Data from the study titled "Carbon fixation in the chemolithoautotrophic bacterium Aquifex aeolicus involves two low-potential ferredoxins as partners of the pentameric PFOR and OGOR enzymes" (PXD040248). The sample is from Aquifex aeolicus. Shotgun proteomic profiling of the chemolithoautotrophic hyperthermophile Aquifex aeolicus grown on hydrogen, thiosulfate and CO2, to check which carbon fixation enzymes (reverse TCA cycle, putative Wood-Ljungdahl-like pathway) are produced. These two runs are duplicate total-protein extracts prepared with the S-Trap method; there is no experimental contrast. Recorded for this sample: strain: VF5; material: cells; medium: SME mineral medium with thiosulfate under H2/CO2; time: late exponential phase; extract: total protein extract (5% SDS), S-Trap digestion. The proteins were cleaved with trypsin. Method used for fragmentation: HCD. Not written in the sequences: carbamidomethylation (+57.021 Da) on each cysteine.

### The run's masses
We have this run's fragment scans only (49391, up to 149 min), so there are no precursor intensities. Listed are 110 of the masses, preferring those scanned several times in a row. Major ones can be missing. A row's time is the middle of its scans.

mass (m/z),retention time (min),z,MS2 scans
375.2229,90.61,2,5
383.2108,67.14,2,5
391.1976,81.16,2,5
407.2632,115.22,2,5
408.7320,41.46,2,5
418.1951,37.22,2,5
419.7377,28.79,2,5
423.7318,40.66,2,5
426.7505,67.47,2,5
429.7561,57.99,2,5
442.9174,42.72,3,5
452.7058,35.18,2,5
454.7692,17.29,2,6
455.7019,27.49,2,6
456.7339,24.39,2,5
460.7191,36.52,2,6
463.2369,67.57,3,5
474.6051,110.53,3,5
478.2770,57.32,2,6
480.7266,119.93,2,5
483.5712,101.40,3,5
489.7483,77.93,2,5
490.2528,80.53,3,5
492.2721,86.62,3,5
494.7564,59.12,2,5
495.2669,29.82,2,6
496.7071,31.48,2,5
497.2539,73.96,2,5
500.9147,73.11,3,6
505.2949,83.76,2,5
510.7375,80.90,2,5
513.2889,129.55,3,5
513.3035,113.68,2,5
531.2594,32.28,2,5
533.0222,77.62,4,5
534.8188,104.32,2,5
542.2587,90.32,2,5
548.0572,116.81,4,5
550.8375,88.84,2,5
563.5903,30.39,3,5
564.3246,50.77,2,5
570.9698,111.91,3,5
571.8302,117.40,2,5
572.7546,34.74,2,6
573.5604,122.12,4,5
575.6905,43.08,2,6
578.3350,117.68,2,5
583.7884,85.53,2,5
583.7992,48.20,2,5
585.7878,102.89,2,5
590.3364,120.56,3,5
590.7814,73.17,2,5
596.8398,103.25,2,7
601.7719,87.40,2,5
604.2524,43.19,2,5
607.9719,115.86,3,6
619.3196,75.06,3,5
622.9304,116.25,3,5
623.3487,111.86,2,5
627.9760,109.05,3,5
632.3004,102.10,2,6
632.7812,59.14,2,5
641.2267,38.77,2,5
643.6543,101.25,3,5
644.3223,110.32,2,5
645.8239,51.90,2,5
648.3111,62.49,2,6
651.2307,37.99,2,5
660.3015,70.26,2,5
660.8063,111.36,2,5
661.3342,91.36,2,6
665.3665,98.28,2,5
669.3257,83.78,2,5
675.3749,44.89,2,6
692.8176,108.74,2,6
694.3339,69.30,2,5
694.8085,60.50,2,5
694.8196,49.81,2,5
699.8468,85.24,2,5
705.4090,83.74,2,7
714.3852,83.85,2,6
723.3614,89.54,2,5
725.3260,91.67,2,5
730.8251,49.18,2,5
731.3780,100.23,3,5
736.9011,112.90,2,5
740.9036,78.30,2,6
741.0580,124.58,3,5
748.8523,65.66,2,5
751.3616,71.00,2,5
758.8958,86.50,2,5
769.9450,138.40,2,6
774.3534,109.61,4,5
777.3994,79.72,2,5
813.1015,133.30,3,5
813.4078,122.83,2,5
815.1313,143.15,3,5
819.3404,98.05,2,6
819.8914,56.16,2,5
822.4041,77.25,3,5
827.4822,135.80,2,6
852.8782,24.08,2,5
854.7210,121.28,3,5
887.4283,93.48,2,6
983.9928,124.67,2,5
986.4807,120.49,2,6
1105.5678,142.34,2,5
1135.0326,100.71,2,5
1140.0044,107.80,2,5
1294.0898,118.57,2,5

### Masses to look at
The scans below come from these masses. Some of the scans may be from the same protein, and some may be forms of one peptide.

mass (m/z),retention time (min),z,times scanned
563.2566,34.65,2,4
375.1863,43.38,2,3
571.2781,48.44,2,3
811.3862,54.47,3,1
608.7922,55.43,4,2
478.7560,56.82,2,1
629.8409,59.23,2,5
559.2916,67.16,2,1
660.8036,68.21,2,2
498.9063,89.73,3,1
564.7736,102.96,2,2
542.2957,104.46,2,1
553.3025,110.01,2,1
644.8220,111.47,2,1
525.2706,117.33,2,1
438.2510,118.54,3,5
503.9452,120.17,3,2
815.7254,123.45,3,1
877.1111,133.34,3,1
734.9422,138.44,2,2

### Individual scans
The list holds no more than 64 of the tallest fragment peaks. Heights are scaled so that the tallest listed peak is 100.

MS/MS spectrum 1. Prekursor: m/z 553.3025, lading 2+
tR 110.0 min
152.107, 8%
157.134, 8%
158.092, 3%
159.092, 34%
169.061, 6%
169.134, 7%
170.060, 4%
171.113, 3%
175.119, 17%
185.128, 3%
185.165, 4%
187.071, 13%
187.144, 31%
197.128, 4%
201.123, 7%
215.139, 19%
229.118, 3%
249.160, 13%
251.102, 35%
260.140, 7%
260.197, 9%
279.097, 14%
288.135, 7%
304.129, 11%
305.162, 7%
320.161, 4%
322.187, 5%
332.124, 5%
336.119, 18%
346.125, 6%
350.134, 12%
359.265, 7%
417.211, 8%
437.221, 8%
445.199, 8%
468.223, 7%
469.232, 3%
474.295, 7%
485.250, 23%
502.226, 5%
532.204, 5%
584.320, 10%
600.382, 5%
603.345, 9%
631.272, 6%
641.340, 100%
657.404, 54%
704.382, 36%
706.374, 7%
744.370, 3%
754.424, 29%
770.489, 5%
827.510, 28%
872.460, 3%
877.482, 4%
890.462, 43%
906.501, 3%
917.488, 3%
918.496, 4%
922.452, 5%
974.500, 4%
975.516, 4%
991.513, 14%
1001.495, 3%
Annotation:
175.119 y1 +R
600.382 y5
657.404 y6 +G
770.489 y7 +I
827.510 y8 +G
279.097 b2 +DY
336.119 b3 +G
158.092 y1-NH3
251.102 a2
Leading candidate: DYGIGAQILR - high, 90%; LTWTEDVLK isolated at M+1 - very low, 10%
More than one sequence is compatible with the scan.
From: Riboflavin biosynthesis protein RibBA (ribBA, O66679)
Probable second peptide in the scan: EGYIGVYFR, 2+, precursor 552.28. Ions: b2 187.071, y2 322.187, b3 350.134, y3 485.250, y4 584.320, y5 641.340, y6 754.424, y7 917.488

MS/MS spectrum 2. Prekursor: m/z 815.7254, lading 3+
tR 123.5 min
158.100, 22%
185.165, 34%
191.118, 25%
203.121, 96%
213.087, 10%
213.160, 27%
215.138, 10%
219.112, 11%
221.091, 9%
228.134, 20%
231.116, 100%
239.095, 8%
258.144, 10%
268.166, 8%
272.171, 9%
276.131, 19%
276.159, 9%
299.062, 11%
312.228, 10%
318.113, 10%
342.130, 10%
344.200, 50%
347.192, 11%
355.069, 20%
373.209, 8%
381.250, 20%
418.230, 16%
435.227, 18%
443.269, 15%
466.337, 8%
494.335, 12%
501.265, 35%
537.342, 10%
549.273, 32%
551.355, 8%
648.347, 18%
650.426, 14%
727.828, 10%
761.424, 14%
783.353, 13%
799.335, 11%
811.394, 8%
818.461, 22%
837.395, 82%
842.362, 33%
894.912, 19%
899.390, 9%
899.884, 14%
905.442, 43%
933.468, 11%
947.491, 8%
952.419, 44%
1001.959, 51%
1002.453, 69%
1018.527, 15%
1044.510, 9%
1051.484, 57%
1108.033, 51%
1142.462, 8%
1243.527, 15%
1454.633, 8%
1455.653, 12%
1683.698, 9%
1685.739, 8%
Annotation:
276.159 y2 +EK
347.192 y3 +A
418.230 y4 +A
549.273 y5 +M
648.347 y6 +V
761.424 y7 +L
933.468 y9 +GD
837.395 y15(2+)
894.912 y16(2+) +D
952.419 y17(2+) +D
1001.959 y18(2+) +V
1051.484 y19(2+) +V
1108.033 y20(2+) +I
231.116 b2 +MV
344.200 b3 +I
443.269 b4 +V
258.144 y2-H2O
1044.510 y10-H2O
203.121 a2
185.165 internal-VI-CO
213.087 internal-DP
213.160 internal-VI
312.228 internal-VIV
1002.453 y18(2+)+i
Leading candidate: MVIVVDDPDRENEGDLVMAAEK - very high, 99%
From: Riboflavin biosynthesis protein RibBA (ribBA, O66679)

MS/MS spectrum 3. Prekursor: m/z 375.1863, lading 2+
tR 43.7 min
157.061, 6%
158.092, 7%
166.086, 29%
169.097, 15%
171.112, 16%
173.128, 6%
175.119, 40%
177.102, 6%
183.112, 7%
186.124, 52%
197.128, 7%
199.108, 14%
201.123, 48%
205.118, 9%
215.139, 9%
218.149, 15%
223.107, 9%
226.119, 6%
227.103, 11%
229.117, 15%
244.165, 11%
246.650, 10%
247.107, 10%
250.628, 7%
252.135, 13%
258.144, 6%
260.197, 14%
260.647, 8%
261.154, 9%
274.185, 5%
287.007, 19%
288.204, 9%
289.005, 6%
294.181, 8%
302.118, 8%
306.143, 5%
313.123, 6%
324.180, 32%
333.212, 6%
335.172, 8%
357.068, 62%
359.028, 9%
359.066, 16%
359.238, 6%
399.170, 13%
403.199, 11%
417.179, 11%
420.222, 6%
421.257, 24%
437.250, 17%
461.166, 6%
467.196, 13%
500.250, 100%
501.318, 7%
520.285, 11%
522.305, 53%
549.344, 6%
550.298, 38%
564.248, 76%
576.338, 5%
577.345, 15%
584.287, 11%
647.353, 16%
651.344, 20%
Annotation:
166.086 y1 +F
313.123 y2 +M(+15.99)
467.196 y4 +PG
564.248 y5 +P
186.124 b2 +GK
437.250 b5 +PPG
584.287 b6 +M(+15.99)
306.143 y3-CH4SO
403.199 y4-CH4SO
500.250 y5-CH4SO
169.097 b2-NH3
420.222 b5-NH3
520.285 b6-CH4SO
252.135 internal-PPG
302.118 internal-PGM(+15.99)
399.170 internal-PPGM(+15.99)
Leading candidate: GKPPGM(+15.99)F - high, 95%
From: Ferredoxin, 2Fe-2S (fdx4, O66511)

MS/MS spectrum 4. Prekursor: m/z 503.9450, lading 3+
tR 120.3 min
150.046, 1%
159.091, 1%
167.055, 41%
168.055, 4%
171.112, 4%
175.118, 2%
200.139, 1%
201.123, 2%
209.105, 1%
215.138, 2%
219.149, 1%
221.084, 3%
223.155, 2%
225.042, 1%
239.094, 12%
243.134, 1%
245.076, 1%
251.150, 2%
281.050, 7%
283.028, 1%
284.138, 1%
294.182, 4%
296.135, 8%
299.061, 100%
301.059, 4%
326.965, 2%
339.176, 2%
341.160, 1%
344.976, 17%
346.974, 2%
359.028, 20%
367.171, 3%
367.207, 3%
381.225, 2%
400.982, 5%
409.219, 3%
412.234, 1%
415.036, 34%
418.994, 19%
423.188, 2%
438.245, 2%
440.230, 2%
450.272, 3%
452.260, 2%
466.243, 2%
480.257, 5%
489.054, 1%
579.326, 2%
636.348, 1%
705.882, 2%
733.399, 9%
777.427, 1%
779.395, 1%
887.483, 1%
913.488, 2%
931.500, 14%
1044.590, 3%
Annotation:
294.182 y2 +FK
450.272 y4 +GV
636.348 y5 +W
733.399 y6 +P
367.207 y6(2+)
931.500 y8 +PT
1044.590 y9 +L
705.882 y13(2+)
171.112 b2 +VA
466.243 b5 +SAH
579.326 b6 +L
777.427 b8 +PT
409.219 y7-NH3(2+)
913.488 y8-H2O
438.245 a5
159.091 immonium W
Leading candidate: VASAHLPTPWGVFK - high, 90%
From: Riboflavin biosynthesis protein RibBA (ribBA, O66679)

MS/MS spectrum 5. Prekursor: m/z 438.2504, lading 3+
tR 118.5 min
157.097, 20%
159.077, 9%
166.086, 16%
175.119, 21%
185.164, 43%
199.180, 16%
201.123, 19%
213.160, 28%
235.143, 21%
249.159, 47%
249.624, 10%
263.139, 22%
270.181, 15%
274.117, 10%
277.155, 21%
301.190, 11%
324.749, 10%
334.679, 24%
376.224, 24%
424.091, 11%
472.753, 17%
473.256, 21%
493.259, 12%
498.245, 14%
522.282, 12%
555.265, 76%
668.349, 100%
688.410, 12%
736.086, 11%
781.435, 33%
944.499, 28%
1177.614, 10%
Annotation:
175.119 y1 +R
498.245 y4 +HEG
249.624 y4(2+)
555.265 y5 +G
668.349 y6 +L
334.679 y6(2+)
781.435 y7 +I
944.499 y8 +Y
472.753 y8(2+)
522.282 y9(2+) +V
157.097 b2 +GV
270.181 b3 +L
185.164 internal-VL-CO
213.160 internal-VL
235.143 internal-VY-CO
249.159 internal-YI-CO
263.139 internal-VY
277.155 internal-YI
376.224 internal-LVY
Leading candidate: GVLVYILGHEGR - very high, 99%
From: Riboflavin biosynthesis protein RibBA (ribBA, O66679)

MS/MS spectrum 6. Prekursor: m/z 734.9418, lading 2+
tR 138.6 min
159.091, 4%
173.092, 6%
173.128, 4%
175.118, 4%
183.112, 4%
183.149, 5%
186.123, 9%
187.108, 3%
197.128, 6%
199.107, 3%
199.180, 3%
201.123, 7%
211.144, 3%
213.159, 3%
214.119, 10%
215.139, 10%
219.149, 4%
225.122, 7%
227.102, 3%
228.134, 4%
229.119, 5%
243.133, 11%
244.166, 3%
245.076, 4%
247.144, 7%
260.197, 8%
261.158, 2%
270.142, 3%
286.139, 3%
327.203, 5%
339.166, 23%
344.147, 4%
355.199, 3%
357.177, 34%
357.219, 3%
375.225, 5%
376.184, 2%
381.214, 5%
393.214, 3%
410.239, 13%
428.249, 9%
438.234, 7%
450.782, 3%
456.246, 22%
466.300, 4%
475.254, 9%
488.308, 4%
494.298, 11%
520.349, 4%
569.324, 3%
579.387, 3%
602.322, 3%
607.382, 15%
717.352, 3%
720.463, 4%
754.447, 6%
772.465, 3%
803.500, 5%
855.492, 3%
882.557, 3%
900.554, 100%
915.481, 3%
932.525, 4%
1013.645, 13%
Annotation:
520.349 y4
803.500 y7 +PSV
900.554 y8 +P
450.782 y8(2+)
1013.645 y9 +I
243.133 b2 +EL
357.177 b3 +N
456.246 b4 +V
569.324 b5 +I
882.557 y8-H2O
225.122 b2-H2O
339.166 b3-H2O
438.234 b4-H2O
215.139 a2
428.249 a4
183.149 internal-IP-CO
186.123 internal-NV-CO
187.108 internal-SV
211.144 internal-IP
213.159 internal-VI
214.119 internal-NV
228.134 internal-LN
261.158 internal-IF
327.203 internal-LNV
381.214 internal-PPSV
494.298 internal-PPSVL
607.382 internal-PPSVLI
Leading candidate: ELNVIPPSVLIFK - very high, 98%
From: Uncharacterized protein aq_668 (aq_668, O66899)

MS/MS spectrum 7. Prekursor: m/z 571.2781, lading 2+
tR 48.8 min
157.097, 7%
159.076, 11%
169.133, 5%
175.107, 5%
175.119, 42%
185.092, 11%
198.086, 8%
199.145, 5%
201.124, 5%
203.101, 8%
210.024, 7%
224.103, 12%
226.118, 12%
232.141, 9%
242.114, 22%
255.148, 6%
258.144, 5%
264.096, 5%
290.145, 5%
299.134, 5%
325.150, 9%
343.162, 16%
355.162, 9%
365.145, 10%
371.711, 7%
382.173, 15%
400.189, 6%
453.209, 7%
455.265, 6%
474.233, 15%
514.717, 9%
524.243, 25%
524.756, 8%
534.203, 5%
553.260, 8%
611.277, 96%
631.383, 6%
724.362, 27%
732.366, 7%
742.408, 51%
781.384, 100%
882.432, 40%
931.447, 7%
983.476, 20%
Annotation:
175.119 y1 +R
290.145 y2 +D
453.209 y3 +Y
524.243 y4 +A
611.277 y5 +S
724.362 y6 +I
781.384 y7 +G
882.432 y8 +T
983.476 y9 +T
159.076 b2 +GT
242.114 b3-H2O
343.162 b4-H2O
175.107 internal-TT-CO
185.092 internal-TT-H2O
201.124 internal-IS
203.101 internal-TT
258.144 internal-GIS
Leading candidate: GTTTGISAYDR - very high, 99%
From: Riboflavin biosynthesis protein RibBA (ribBA, O66679)

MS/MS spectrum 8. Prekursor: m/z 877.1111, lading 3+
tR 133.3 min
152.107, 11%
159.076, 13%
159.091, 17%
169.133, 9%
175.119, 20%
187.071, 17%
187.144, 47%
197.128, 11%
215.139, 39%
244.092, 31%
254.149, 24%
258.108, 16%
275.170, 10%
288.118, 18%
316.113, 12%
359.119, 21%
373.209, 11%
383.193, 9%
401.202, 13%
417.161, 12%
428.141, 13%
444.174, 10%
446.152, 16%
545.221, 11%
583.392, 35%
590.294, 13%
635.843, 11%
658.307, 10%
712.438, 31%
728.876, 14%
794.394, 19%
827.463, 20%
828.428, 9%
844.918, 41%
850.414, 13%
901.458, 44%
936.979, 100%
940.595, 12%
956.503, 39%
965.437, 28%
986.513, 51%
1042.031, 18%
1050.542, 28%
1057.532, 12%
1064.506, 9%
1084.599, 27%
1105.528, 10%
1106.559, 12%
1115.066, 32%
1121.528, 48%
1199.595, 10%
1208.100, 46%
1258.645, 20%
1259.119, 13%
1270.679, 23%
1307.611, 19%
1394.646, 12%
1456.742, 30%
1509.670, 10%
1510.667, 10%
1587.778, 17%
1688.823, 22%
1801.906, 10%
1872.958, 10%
Annotation:
175.119 y1 +R
583.392 y5
712.438 y6 +E
827.463 y7 +D
956.503 y8 +E
1084.599 y9 +K
1270.679 y10 +W
635.843 y10(2+)
1456.742 y12 +GE
728.876 y12(2+)
1587.778 y13 +M
794.394 y13(2+)
1688.823 y14 +T
844.918 y14(2+)
1801.906 y15 +L
901.458 y15(2+)
1872.958 y16 +A
936.979 y16(2+)
986.513 y17(2+) +V
1050.542 y18(2+) +Q
1115.066 y19(2+) +E
1208.100 y21(2+) +GE
215.139 b2 +LT
401.202 b4 +GE
658.307 b6 +EQ
1042.031 y18-NH3(2+)
1106.559 y19-NH3(2+)
197.128 b2-H2O
254.149 b3-H2O
383.193 b4-H2O
187.144 a2
373.209 a4
159.076 internal-TG
187.071 internal-GE
258.108 internal-EQ
288.118 internal-TGE
316.113 internal-GEE
417.161 internal-TGEE
444.174 internal-GEEQ
159.091 immonium W
Leading candidate: LTGEEQVALTMGEWKEDEPVLVR - very high, 99%
From: Riboflavin biosynthesis protein RibBA (ribBA, O66679)
Probable second peptide in the scan: DQDSWGVDLM(+15.99)WEQK, 2+, precursor 876.88. Ions: b2 244.092, y2 275.170, b3 359.119, b4 446.152, y4 590.294, y6 850.414, y7 965.437, y8 1064.506, y9 1121.528, y10 1307.611, y11 1394.646, y12 1509.670

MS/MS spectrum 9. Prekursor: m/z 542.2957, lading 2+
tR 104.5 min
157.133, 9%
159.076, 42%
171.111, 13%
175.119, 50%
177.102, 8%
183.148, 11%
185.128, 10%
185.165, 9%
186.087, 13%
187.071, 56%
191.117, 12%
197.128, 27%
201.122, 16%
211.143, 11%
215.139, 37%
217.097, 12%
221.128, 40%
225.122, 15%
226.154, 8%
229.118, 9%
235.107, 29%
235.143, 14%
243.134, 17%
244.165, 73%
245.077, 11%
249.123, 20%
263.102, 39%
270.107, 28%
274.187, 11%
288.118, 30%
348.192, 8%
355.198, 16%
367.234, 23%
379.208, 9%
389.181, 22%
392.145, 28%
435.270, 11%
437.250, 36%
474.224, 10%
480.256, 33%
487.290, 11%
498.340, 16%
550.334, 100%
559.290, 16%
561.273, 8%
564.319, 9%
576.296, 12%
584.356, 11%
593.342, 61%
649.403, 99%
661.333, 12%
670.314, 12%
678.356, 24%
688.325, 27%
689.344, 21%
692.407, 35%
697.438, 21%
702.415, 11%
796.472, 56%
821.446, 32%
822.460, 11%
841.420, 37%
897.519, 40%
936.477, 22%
Annotation:
175.119 y1 +R
274.187 y2 +V
437.250 y3 +Y
550.334 y4 +L
649.403 y5 +V
796.472 y6 +F
897.519 y7 +T
187.071 b2 +GE
288.118 b3 +T
270.107 b3-H2O
159.076 a2
348.192 internal-TFV
Leading candidate: GETFVLYVR - very high, 99%
From: Uncharacterized protein aq_668 (aq_668, O66899)

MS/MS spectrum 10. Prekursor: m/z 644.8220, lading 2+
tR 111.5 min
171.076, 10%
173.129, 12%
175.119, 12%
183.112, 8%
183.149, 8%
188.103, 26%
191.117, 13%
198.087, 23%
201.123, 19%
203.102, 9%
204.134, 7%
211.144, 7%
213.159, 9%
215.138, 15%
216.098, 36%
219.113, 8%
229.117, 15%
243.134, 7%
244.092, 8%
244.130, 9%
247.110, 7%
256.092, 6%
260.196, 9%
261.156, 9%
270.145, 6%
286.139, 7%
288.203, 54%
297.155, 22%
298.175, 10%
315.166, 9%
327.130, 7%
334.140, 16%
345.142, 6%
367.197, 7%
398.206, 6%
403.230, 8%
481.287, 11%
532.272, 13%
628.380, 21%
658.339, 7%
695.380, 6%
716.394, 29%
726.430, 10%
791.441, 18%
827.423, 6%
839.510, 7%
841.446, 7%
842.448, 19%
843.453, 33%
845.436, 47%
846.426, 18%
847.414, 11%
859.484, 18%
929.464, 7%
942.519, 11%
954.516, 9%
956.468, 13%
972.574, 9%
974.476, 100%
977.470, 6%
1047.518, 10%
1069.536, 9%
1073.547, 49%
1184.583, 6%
Annotation:
175.119 y1 +R
288.203 y2 +I
403.230 y3 +D
532.272 y4 +E
716.394 y6 +AI
845.436 y7 +E
974.476 y8 +E
1073.547 y9 +V
216.098 b2 +NT
315.166 b3 +V
827.423 y7-H2O
956.468 y8-H2O
198.087 b2-H2O
297.155 b3-H2O
188.103 a2
173.129 internal-TV-CO
183.112 internal-TV-H2O
201.123 internal-TV
215.138 internal-IE-CO
229.117 internal-VE
243.134 internal-IE
Leading candidate: NTVEEAIEDIR - very high, 99%
From: Riboflavin biosynthesis protein RibBA (ribBA, O66679)

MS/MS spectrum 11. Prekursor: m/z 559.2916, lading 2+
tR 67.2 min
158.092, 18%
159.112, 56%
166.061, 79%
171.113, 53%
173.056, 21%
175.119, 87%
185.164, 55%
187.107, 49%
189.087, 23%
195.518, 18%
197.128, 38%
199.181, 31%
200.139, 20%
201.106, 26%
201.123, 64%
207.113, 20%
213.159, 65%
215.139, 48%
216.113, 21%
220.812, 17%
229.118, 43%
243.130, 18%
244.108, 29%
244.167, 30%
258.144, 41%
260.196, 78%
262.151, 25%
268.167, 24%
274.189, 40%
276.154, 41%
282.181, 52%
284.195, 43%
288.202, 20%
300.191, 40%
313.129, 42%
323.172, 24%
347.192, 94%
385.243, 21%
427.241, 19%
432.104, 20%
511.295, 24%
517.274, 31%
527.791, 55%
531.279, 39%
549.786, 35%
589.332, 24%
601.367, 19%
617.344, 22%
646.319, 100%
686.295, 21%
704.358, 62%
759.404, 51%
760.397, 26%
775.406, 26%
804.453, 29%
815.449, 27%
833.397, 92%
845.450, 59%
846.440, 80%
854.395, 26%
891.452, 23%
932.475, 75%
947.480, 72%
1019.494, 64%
Annotation: none made
Leading candidate: unknown

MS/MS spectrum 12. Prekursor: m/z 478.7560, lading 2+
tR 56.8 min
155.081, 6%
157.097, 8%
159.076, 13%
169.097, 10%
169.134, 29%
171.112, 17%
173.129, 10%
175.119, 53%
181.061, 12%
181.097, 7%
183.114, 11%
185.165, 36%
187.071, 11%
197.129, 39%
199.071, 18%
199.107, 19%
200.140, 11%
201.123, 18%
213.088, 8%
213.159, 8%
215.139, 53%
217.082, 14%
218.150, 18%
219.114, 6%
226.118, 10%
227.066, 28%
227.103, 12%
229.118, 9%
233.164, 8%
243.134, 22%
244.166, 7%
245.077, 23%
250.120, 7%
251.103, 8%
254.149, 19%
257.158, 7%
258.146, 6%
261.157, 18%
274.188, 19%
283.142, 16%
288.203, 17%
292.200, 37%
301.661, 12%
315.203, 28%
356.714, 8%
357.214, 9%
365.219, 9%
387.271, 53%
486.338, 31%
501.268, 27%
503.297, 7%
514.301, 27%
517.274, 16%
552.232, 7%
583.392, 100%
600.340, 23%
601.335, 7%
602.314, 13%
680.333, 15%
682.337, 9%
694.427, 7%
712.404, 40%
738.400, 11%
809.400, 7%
Annotation:
175.119 y1 +R
274.188 y2 +V
387.271 y3 +L
486.338 y4 +V
583.392 y5 +P
292.200 y5(2+)
356.714 y6(2+) +E
245.077 b2 +ED
257.158 y2-NH3
694.427 y6-H2O
227.066 b2-H2O
552.232 b5-H2O
217.082 a2
Leading candidate: EDEPVLVR - very high, 99%
From: Riboflavin biosynthesis protein RibBA (ribBA, O66679)

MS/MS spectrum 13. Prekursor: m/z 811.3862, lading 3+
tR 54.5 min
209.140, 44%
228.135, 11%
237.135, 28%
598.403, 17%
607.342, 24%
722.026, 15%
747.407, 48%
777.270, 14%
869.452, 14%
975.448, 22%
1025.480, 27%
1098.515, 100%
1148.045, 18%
Annotation:
975.448 y17(2+)
1098.515 y19(2+) +FV
1148.045 y20(2+) +V
237.135 b2 +HV
209.140 a2
228.135 internal-VQ
Leading candidate: HVFVCVQDRPPGHPQGSCAQR - low, 60%; none of these - low, 40%
From: Ferredoxin, 2Fe-2S (fdx4, O66511), if the peptide is right

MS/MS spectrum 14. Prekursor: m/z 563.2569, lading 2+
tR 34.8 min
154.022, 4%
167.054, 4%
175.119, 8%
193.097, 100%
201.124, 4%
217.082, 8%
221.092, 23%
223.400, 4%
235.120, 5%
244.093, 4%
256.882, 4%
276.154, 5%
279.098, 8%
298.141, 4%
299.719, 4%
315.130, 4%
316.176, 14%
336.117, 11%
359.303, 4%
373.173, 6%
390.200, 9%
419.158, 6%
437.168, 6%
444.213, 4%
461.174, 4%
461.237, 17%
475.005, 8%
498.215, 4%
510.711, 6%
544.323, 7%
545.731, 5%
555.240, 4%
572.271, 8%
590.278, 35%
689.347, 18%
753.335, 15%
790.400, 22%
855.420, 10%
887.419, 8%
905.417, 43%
Annotation:
276.154 y2 +EK
390.200 y3 +N
461.237 y4 +A
590.278 y5 +E
689.347 y6 +V
790.400 y7 +T
905.417 y8 +D
221.092 b2 +GY
336.117 b3 +D
437.168 b4 +T
373.173 y3-NH3
444.213 y4-NH3
572.271 y5-H2O
887.419 y8-H2O
419.158 b4-H2O
193.097 a2
201.124 internal-TV
217.082 internal-DT
244.093 internal-NE
279.098 internal-YD
315.130 internal-EAN
Leading candidate: GYDTVEANEK - very high, 99%
From: Riboflavin biosynthesis protein RibBA (ribBA, O66679)

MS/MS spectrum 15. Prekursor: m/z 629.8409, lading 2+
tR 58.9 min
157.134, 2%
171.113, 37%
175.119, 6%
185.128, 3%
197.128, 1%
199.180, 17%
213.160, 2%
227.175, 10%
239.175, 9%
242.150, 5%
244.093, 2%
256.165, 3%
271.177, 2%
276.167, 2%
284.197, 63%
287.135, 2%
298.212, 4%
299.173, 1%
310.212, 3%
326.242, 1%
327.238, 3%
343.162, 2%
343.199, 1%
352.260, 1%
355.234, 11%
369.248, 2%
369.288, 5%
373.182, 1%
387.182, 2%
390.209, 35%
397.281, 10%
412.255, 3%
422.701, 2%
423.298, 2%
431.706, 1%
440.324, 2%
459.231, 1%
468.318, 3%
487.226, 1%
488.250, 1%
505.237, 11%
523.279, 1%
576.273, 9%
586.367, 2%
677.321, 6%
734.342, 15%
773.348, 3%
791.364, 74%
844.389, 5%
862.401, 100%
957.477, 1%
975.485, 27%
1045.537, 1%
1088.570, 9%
Annotation: none made
Leading candidate: unidentified

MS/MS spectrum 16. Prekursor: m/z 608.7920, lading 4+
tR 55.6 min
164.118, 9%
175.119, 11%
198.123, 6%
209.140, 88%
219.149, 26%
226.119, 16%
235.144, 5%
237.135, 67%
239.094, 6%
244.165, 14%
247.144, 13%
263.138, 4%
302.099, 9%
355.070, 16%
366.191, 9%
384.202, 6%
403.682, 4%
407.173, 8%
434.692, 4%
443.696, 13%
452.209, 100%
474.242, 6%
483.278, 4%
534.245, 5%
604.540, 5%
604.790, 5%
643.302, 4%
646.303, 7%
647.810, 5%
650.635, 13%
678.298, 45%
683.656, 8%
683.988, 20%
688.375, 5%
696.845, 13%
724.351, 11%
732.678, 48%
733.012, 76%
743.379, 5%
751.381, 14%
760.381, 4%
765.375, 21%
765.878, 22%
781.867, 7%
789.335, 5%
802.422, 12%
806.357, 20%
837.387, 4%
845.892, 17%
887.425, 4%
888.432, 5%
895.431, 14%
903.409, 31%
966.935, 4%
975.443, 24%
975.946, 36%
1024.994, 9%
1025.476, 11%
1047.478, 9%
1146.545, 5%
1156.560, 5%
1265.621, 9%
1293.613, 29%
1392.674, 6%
Annotation:
175.119 y1 +R
534.245 y4 +CAQ
678.298 y6 +GS
806.357 y7 +Q
403.682 y7(2+)
903.409 y8 +P
452.209 y8(2+)
646.303 y12(2+)
724.351 y13(2+) +R
781.867 y14(2+) +D
845.892 y15(2+) +Q
895.431 y16(2+) +V
975.443 y17(2+) +C
650.635 y17(3+)
683.656 y18(3+) +V
732.678 y19(3+) +F
237.135 b2 +HV
384.202 b3 +F
643.302 b5 +VC
1392.674 b12
696.845 b12(2+)
765.375 b13(2+) +H
789.335 y7-NH3
443.696 y8-NH3(2+)
837.387 y15-NH3(2+)
966.935 y17-NH3(2+)
366.191 b3-H2O
209.140 a2
604.540 p-NH3(4+)
198.123 internal-PQ-CO
219.149 internal-VF-CO
226.119 internal-PQ
247.144 internal-VF
407.173 internal-FVC
604.790 p-NH3(4+)+i
733.012 y19(3+)+i
765.878 b13(2+)+i
975.946 y17(2+)+i
Leading candidate: HVFVCVQDRPPGHPQGSCAQR - very high, 99%
From: Ferredoxin, 2Fe-2S (fdx4, O66511)

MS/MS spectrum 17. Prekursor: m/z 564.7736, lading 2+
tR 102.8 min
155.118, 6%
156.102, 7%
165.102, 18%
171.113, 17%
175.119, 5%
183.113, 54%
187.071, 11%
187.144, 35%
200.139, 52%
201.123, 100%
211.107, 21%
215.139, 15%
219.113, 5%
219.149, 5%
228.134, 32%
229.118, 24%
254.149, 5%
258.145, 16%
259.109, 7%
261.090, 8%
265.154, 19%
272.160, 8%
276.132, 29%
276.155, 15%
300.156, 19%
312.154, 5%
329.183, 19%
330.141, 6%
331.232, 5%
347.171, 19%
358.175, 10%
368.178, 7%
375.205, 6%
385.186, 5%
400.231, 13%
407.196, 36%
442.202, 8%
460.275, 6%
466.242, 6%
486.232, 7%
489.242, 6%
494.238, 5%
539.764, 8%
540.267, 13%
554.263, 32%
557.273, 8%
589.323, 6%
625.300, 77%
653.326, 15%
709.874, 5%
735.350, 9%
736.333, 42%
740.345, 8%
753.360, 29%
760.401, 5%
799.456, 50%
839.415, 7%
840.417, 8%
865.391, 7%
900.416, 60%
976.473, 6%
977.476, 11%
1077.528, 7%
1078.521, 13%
Annotation:
276.155 y2 +EK
407.196 y3 +M
554.263 y4 +F
625.300 y5 +A
753.360 y6 +Q
229.118 b2 +EV
258.145 y2-H2O
735.350 y6-H2O
736.333 y6-NH3
368.178 y6-H2O(2+)
442.202 y7-NH3(2+)
211.107 b2-H2O
358.175 b3-H2O
486.232 b4-H2O
557.273 b5-H2O
201.123 a2
219.113 internal-AF
261.090 internal-ME
276.132 internal-FQ
347.171 internal-FQA
375.205 internal-VFQ
494.238 internal-FQAF
Leading candidate: EVFQAFMEK - very high, 99%
From: Ferredoxin, 2Fe-2S (fdx4, O66511)
Probable second peptide in the scan: GITINITHVEYETAK, 3+, precursor 563.63. Ions: b2 171.113, b3 272.160, y6 740.345, y7 839.415, y8 976.473

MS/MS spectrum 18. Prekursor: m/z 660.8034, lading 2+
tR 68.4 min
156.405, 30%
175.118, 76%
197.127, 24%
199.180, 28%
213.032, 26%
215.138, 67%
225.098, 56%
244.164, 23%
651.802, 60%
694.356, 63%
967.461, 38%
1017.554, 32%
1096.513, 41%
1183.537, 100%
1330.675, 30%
Annotation:
175.118 y1 +R
694.356 y6
967.461 y8 +CL
1096.513 y9 +E
1183.537 y10 +S
225.098 b2 +HS
651.802 p-H2O(2+)
197.127 internal-LT-H2O
215.138 internal-LT
Leading candidate: HSECLTGDVFR - very high, 99%
From: Riboflavin biosynthesis protein RibBA (ribBA, O66679)

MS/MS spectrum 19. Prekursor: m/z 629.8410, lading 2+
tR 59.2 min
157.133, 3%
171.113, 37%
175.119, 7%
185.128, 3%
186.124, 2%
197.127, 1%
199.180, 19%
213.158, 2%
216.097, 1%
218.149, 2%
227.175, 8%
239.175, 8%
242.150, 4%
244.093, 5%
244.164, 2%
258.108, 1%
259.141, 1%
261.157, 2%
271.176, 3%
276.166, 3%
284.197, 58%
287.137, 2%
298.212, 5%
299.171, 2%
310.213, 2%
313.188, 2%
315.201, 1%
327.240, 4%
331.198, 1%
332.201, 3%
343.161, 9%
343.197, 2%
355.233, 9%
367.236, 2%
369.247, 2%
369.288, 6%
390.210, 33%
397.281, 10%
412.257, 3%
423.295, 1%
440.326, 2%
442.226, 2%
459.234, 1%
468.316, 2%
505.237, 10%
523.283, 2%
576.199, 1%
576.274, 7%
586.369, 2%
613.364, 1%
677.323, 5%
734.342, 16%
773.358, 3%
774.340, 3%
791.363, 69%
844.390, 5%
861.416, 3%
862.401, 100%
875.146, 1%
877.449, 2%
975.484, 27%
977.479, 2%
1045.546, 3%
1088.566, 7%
Annotation: none made
Leading candidate: no reliable match

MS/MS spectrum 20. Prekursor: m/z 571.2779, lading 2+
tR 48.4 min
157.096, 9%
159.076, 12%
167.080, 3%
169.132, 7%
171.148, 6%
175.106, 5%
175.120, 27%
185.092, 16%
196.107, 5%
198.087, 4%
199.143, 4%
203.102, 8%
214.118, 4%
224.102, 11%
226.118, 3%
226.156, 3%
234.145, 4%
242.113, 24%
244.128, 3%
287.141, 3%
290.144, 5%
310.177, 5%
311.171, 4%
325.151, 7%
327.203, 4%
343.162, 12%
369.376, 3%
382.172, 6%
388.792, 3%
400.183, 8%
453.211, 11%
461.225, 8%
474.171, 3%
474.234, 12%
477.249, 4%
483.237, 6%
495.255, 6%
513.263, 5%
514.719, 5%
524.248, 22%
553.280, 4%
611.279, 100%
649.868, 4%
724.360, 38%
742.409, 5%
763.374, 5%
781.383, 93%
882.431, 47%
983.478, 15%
Same precursor as scan 7 and at about the same time. The peaks in common include scan 7's y2, y3, y4, y5, y6, y7, y8 and y9.
Annotation:
175.120 y1 +R
290.144 y2 +D
453.211 y3 +Y
524.248 y4 +A
611.279 y5 +S
724.360 y6 +I
781.383 y7 +G
882.431 y8 +T
983.478 y9 +T
159.076 b2 +GT
763.374 y7-H2O
483.237 y9-H2O(2+)
242.113 b3-H2O
343.162 b4-H2O
400.183 b5-H2O
513.263 b6-H2O
175.106 internal-TT-CO
185.092 internal-TT-H2O
203.102 internal-TT
Leading candidate: GTTTGISAYDR - very high, 99%
From: Riboflavin biosynthesis protein RibBA (ribBA, O66679)

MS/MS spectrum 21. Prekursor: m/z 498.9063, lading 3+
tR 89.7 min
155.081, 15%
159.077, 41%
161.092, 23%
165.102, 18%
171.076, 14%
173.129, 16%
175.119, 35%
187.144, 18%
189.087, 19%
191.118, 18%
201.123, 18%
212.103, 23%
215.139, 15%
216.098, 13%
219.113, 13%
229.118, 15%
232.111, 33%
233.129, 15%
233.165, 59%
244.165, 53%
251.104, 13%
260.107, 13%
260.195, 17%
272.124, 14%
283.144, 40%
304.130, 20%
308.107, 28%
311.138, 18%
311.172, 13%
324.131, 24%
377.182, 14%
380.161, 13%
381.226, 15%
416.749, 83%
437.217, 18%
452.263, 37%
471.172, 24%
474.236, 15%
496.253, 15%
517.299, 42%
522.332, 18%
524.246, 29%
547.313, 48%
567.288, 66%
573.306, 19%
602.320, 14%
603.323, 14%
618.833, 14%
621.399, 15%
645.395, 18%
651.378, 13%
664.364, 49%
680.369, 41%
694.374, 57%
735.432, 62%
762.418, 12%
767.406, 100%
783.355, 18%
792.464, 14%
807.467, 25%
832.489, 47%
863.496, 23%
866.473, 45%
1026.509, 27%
Annotation:
244.165 y2 +PK
381.226 y3 +H
191.118 y3(2+)
452.263 y4 +A
567.288 y5 +D
680.369 y6 +I
767.406 y7 +S
866.473 y8 +V
1026.509 y9 +C
159.077 b2 +GT
304.130 b3-H2O
324.131 internal-DAH
437.217 internal-IDAH
471.172 internal-YFC
Leading candidate: GTYFCVSIDAHPK - very high, 99%
From: Riboflavin biosynthesis protein RibBA (ribBA, O66679)

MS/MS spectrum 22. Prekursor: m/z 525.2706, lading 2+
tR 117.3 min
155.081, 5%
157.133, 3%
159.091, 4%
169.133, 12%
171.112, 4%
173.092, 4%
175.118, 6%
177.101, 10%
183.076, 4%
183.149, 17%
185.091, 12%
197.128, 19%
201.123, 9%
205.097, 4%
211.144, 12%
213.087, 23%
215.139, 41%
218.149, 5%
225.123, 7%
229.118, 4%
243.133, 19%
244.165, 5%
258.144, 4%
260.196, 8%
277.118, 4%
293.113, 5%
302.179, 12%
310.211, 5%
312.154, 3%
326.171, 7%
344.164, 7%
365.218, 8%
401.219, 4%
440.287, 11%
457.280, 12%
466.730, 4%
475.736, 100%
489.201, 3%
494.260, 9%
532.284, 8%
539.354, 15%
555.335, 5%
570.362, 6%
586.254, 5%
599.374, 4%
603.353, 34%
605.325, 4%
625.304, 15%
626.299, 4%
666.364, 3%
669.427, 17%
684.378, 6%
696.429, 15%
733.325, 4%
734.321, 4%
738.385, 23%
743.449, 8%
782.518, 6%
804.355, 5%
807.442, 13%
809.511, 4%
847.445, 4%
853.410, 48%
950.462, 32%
Annotation:
218.149 y2 +AK
365.218 y3 +F
494.260 y4 +E
625.304 y5 +M
738.385 y6 +L
853.410 y7 +D
950.462 y8 +P
475.736 y8(2+)
197.128 b2 +VP
312.154 b3 +D
201.123 y2-NH3
466.730 y8-H2O(2+)
169.133 a2
326.171 internal-PDL
489.201 internal-DLME
586.254 internal-PDLME
733.325 internal-PDLMEF
Leading candidate: VPDLMEFAK - very high, 99%
From: Riboflavin biosynthesis protein RibBA (ribBA, O66679)

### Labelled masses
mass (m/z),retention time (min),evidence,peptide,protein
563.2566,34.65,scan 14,GYDTVEANEK,ribBA
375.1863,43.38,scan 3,GKPPGM(+15.99)F,fdx4
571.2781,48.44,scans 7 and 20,GTTTGISAYDR,ribBA
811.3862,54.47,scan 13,HVFVCVQDRPPGHPQGSCAQR (uncertain),"fdx4, if the peptide is right"
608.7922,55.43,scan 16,HVFVCVQDRPPGHPQGSCAQR,fdx4
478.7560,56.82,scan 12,EDEPVLVR,ribBA
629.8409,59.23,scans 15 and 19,unlabelled,-
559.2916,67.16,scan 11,unlabelled,-
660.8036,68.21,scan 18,HSECLTGDVFR,ribBA
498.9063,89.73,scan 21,GTYFCVSIDAHPK,ribBA
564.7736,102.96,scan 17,EVFQAFMEK,fdx4
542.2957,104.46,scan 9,GETFVLYVR,aq_668
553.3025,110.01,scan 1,DYGIGAQILR,ribBA
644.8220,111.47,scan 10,NTVEEAIEDIR,ribBA
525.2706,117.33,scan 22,VPDLMEFAK,ribBA
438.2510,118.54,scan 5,GVLVYILGHEGR,ribBA
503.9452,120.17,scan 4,VASAHLPTPWGVFK,ribBA
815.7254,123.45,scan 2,MVIVVDDPDRENEGDLVMAAEK,ribBA
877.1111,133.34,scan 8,LTGEEQVALTMGEWKEDEPVLVR,ribBA
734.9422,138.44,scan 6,ELNVIPPSVLIFK,aq_668

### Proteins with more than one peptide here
- Scans 1, 2, 4, 5, 7, 8, 10, 12, 14, 18, 20, 21 and 22: 12 peptides of Riboflavin biosynthesis protein RibBA (ribBA, O66679). These scans cover residues 10-20, 24-45, 88-100, 102-112, 183-191, 217-230, 238-260, 262-272, 295-306, 323-332 and 341-350 of its 406 residues.
- Scans 3, 16 and 17: 3 peptides of Ferredoxin, 2Fe-2S (fdx4, O66511). These scans cover residues 6-26, 30-38 and 105-111 of its 111 residues. Scan 13 may belong here too.
- Scans 6 and 9: 2 peptides of Uncharacterized protein aq_668 (aq_668, O66899). These scans cover residues 25-33 and 73-85 of its 112 residues.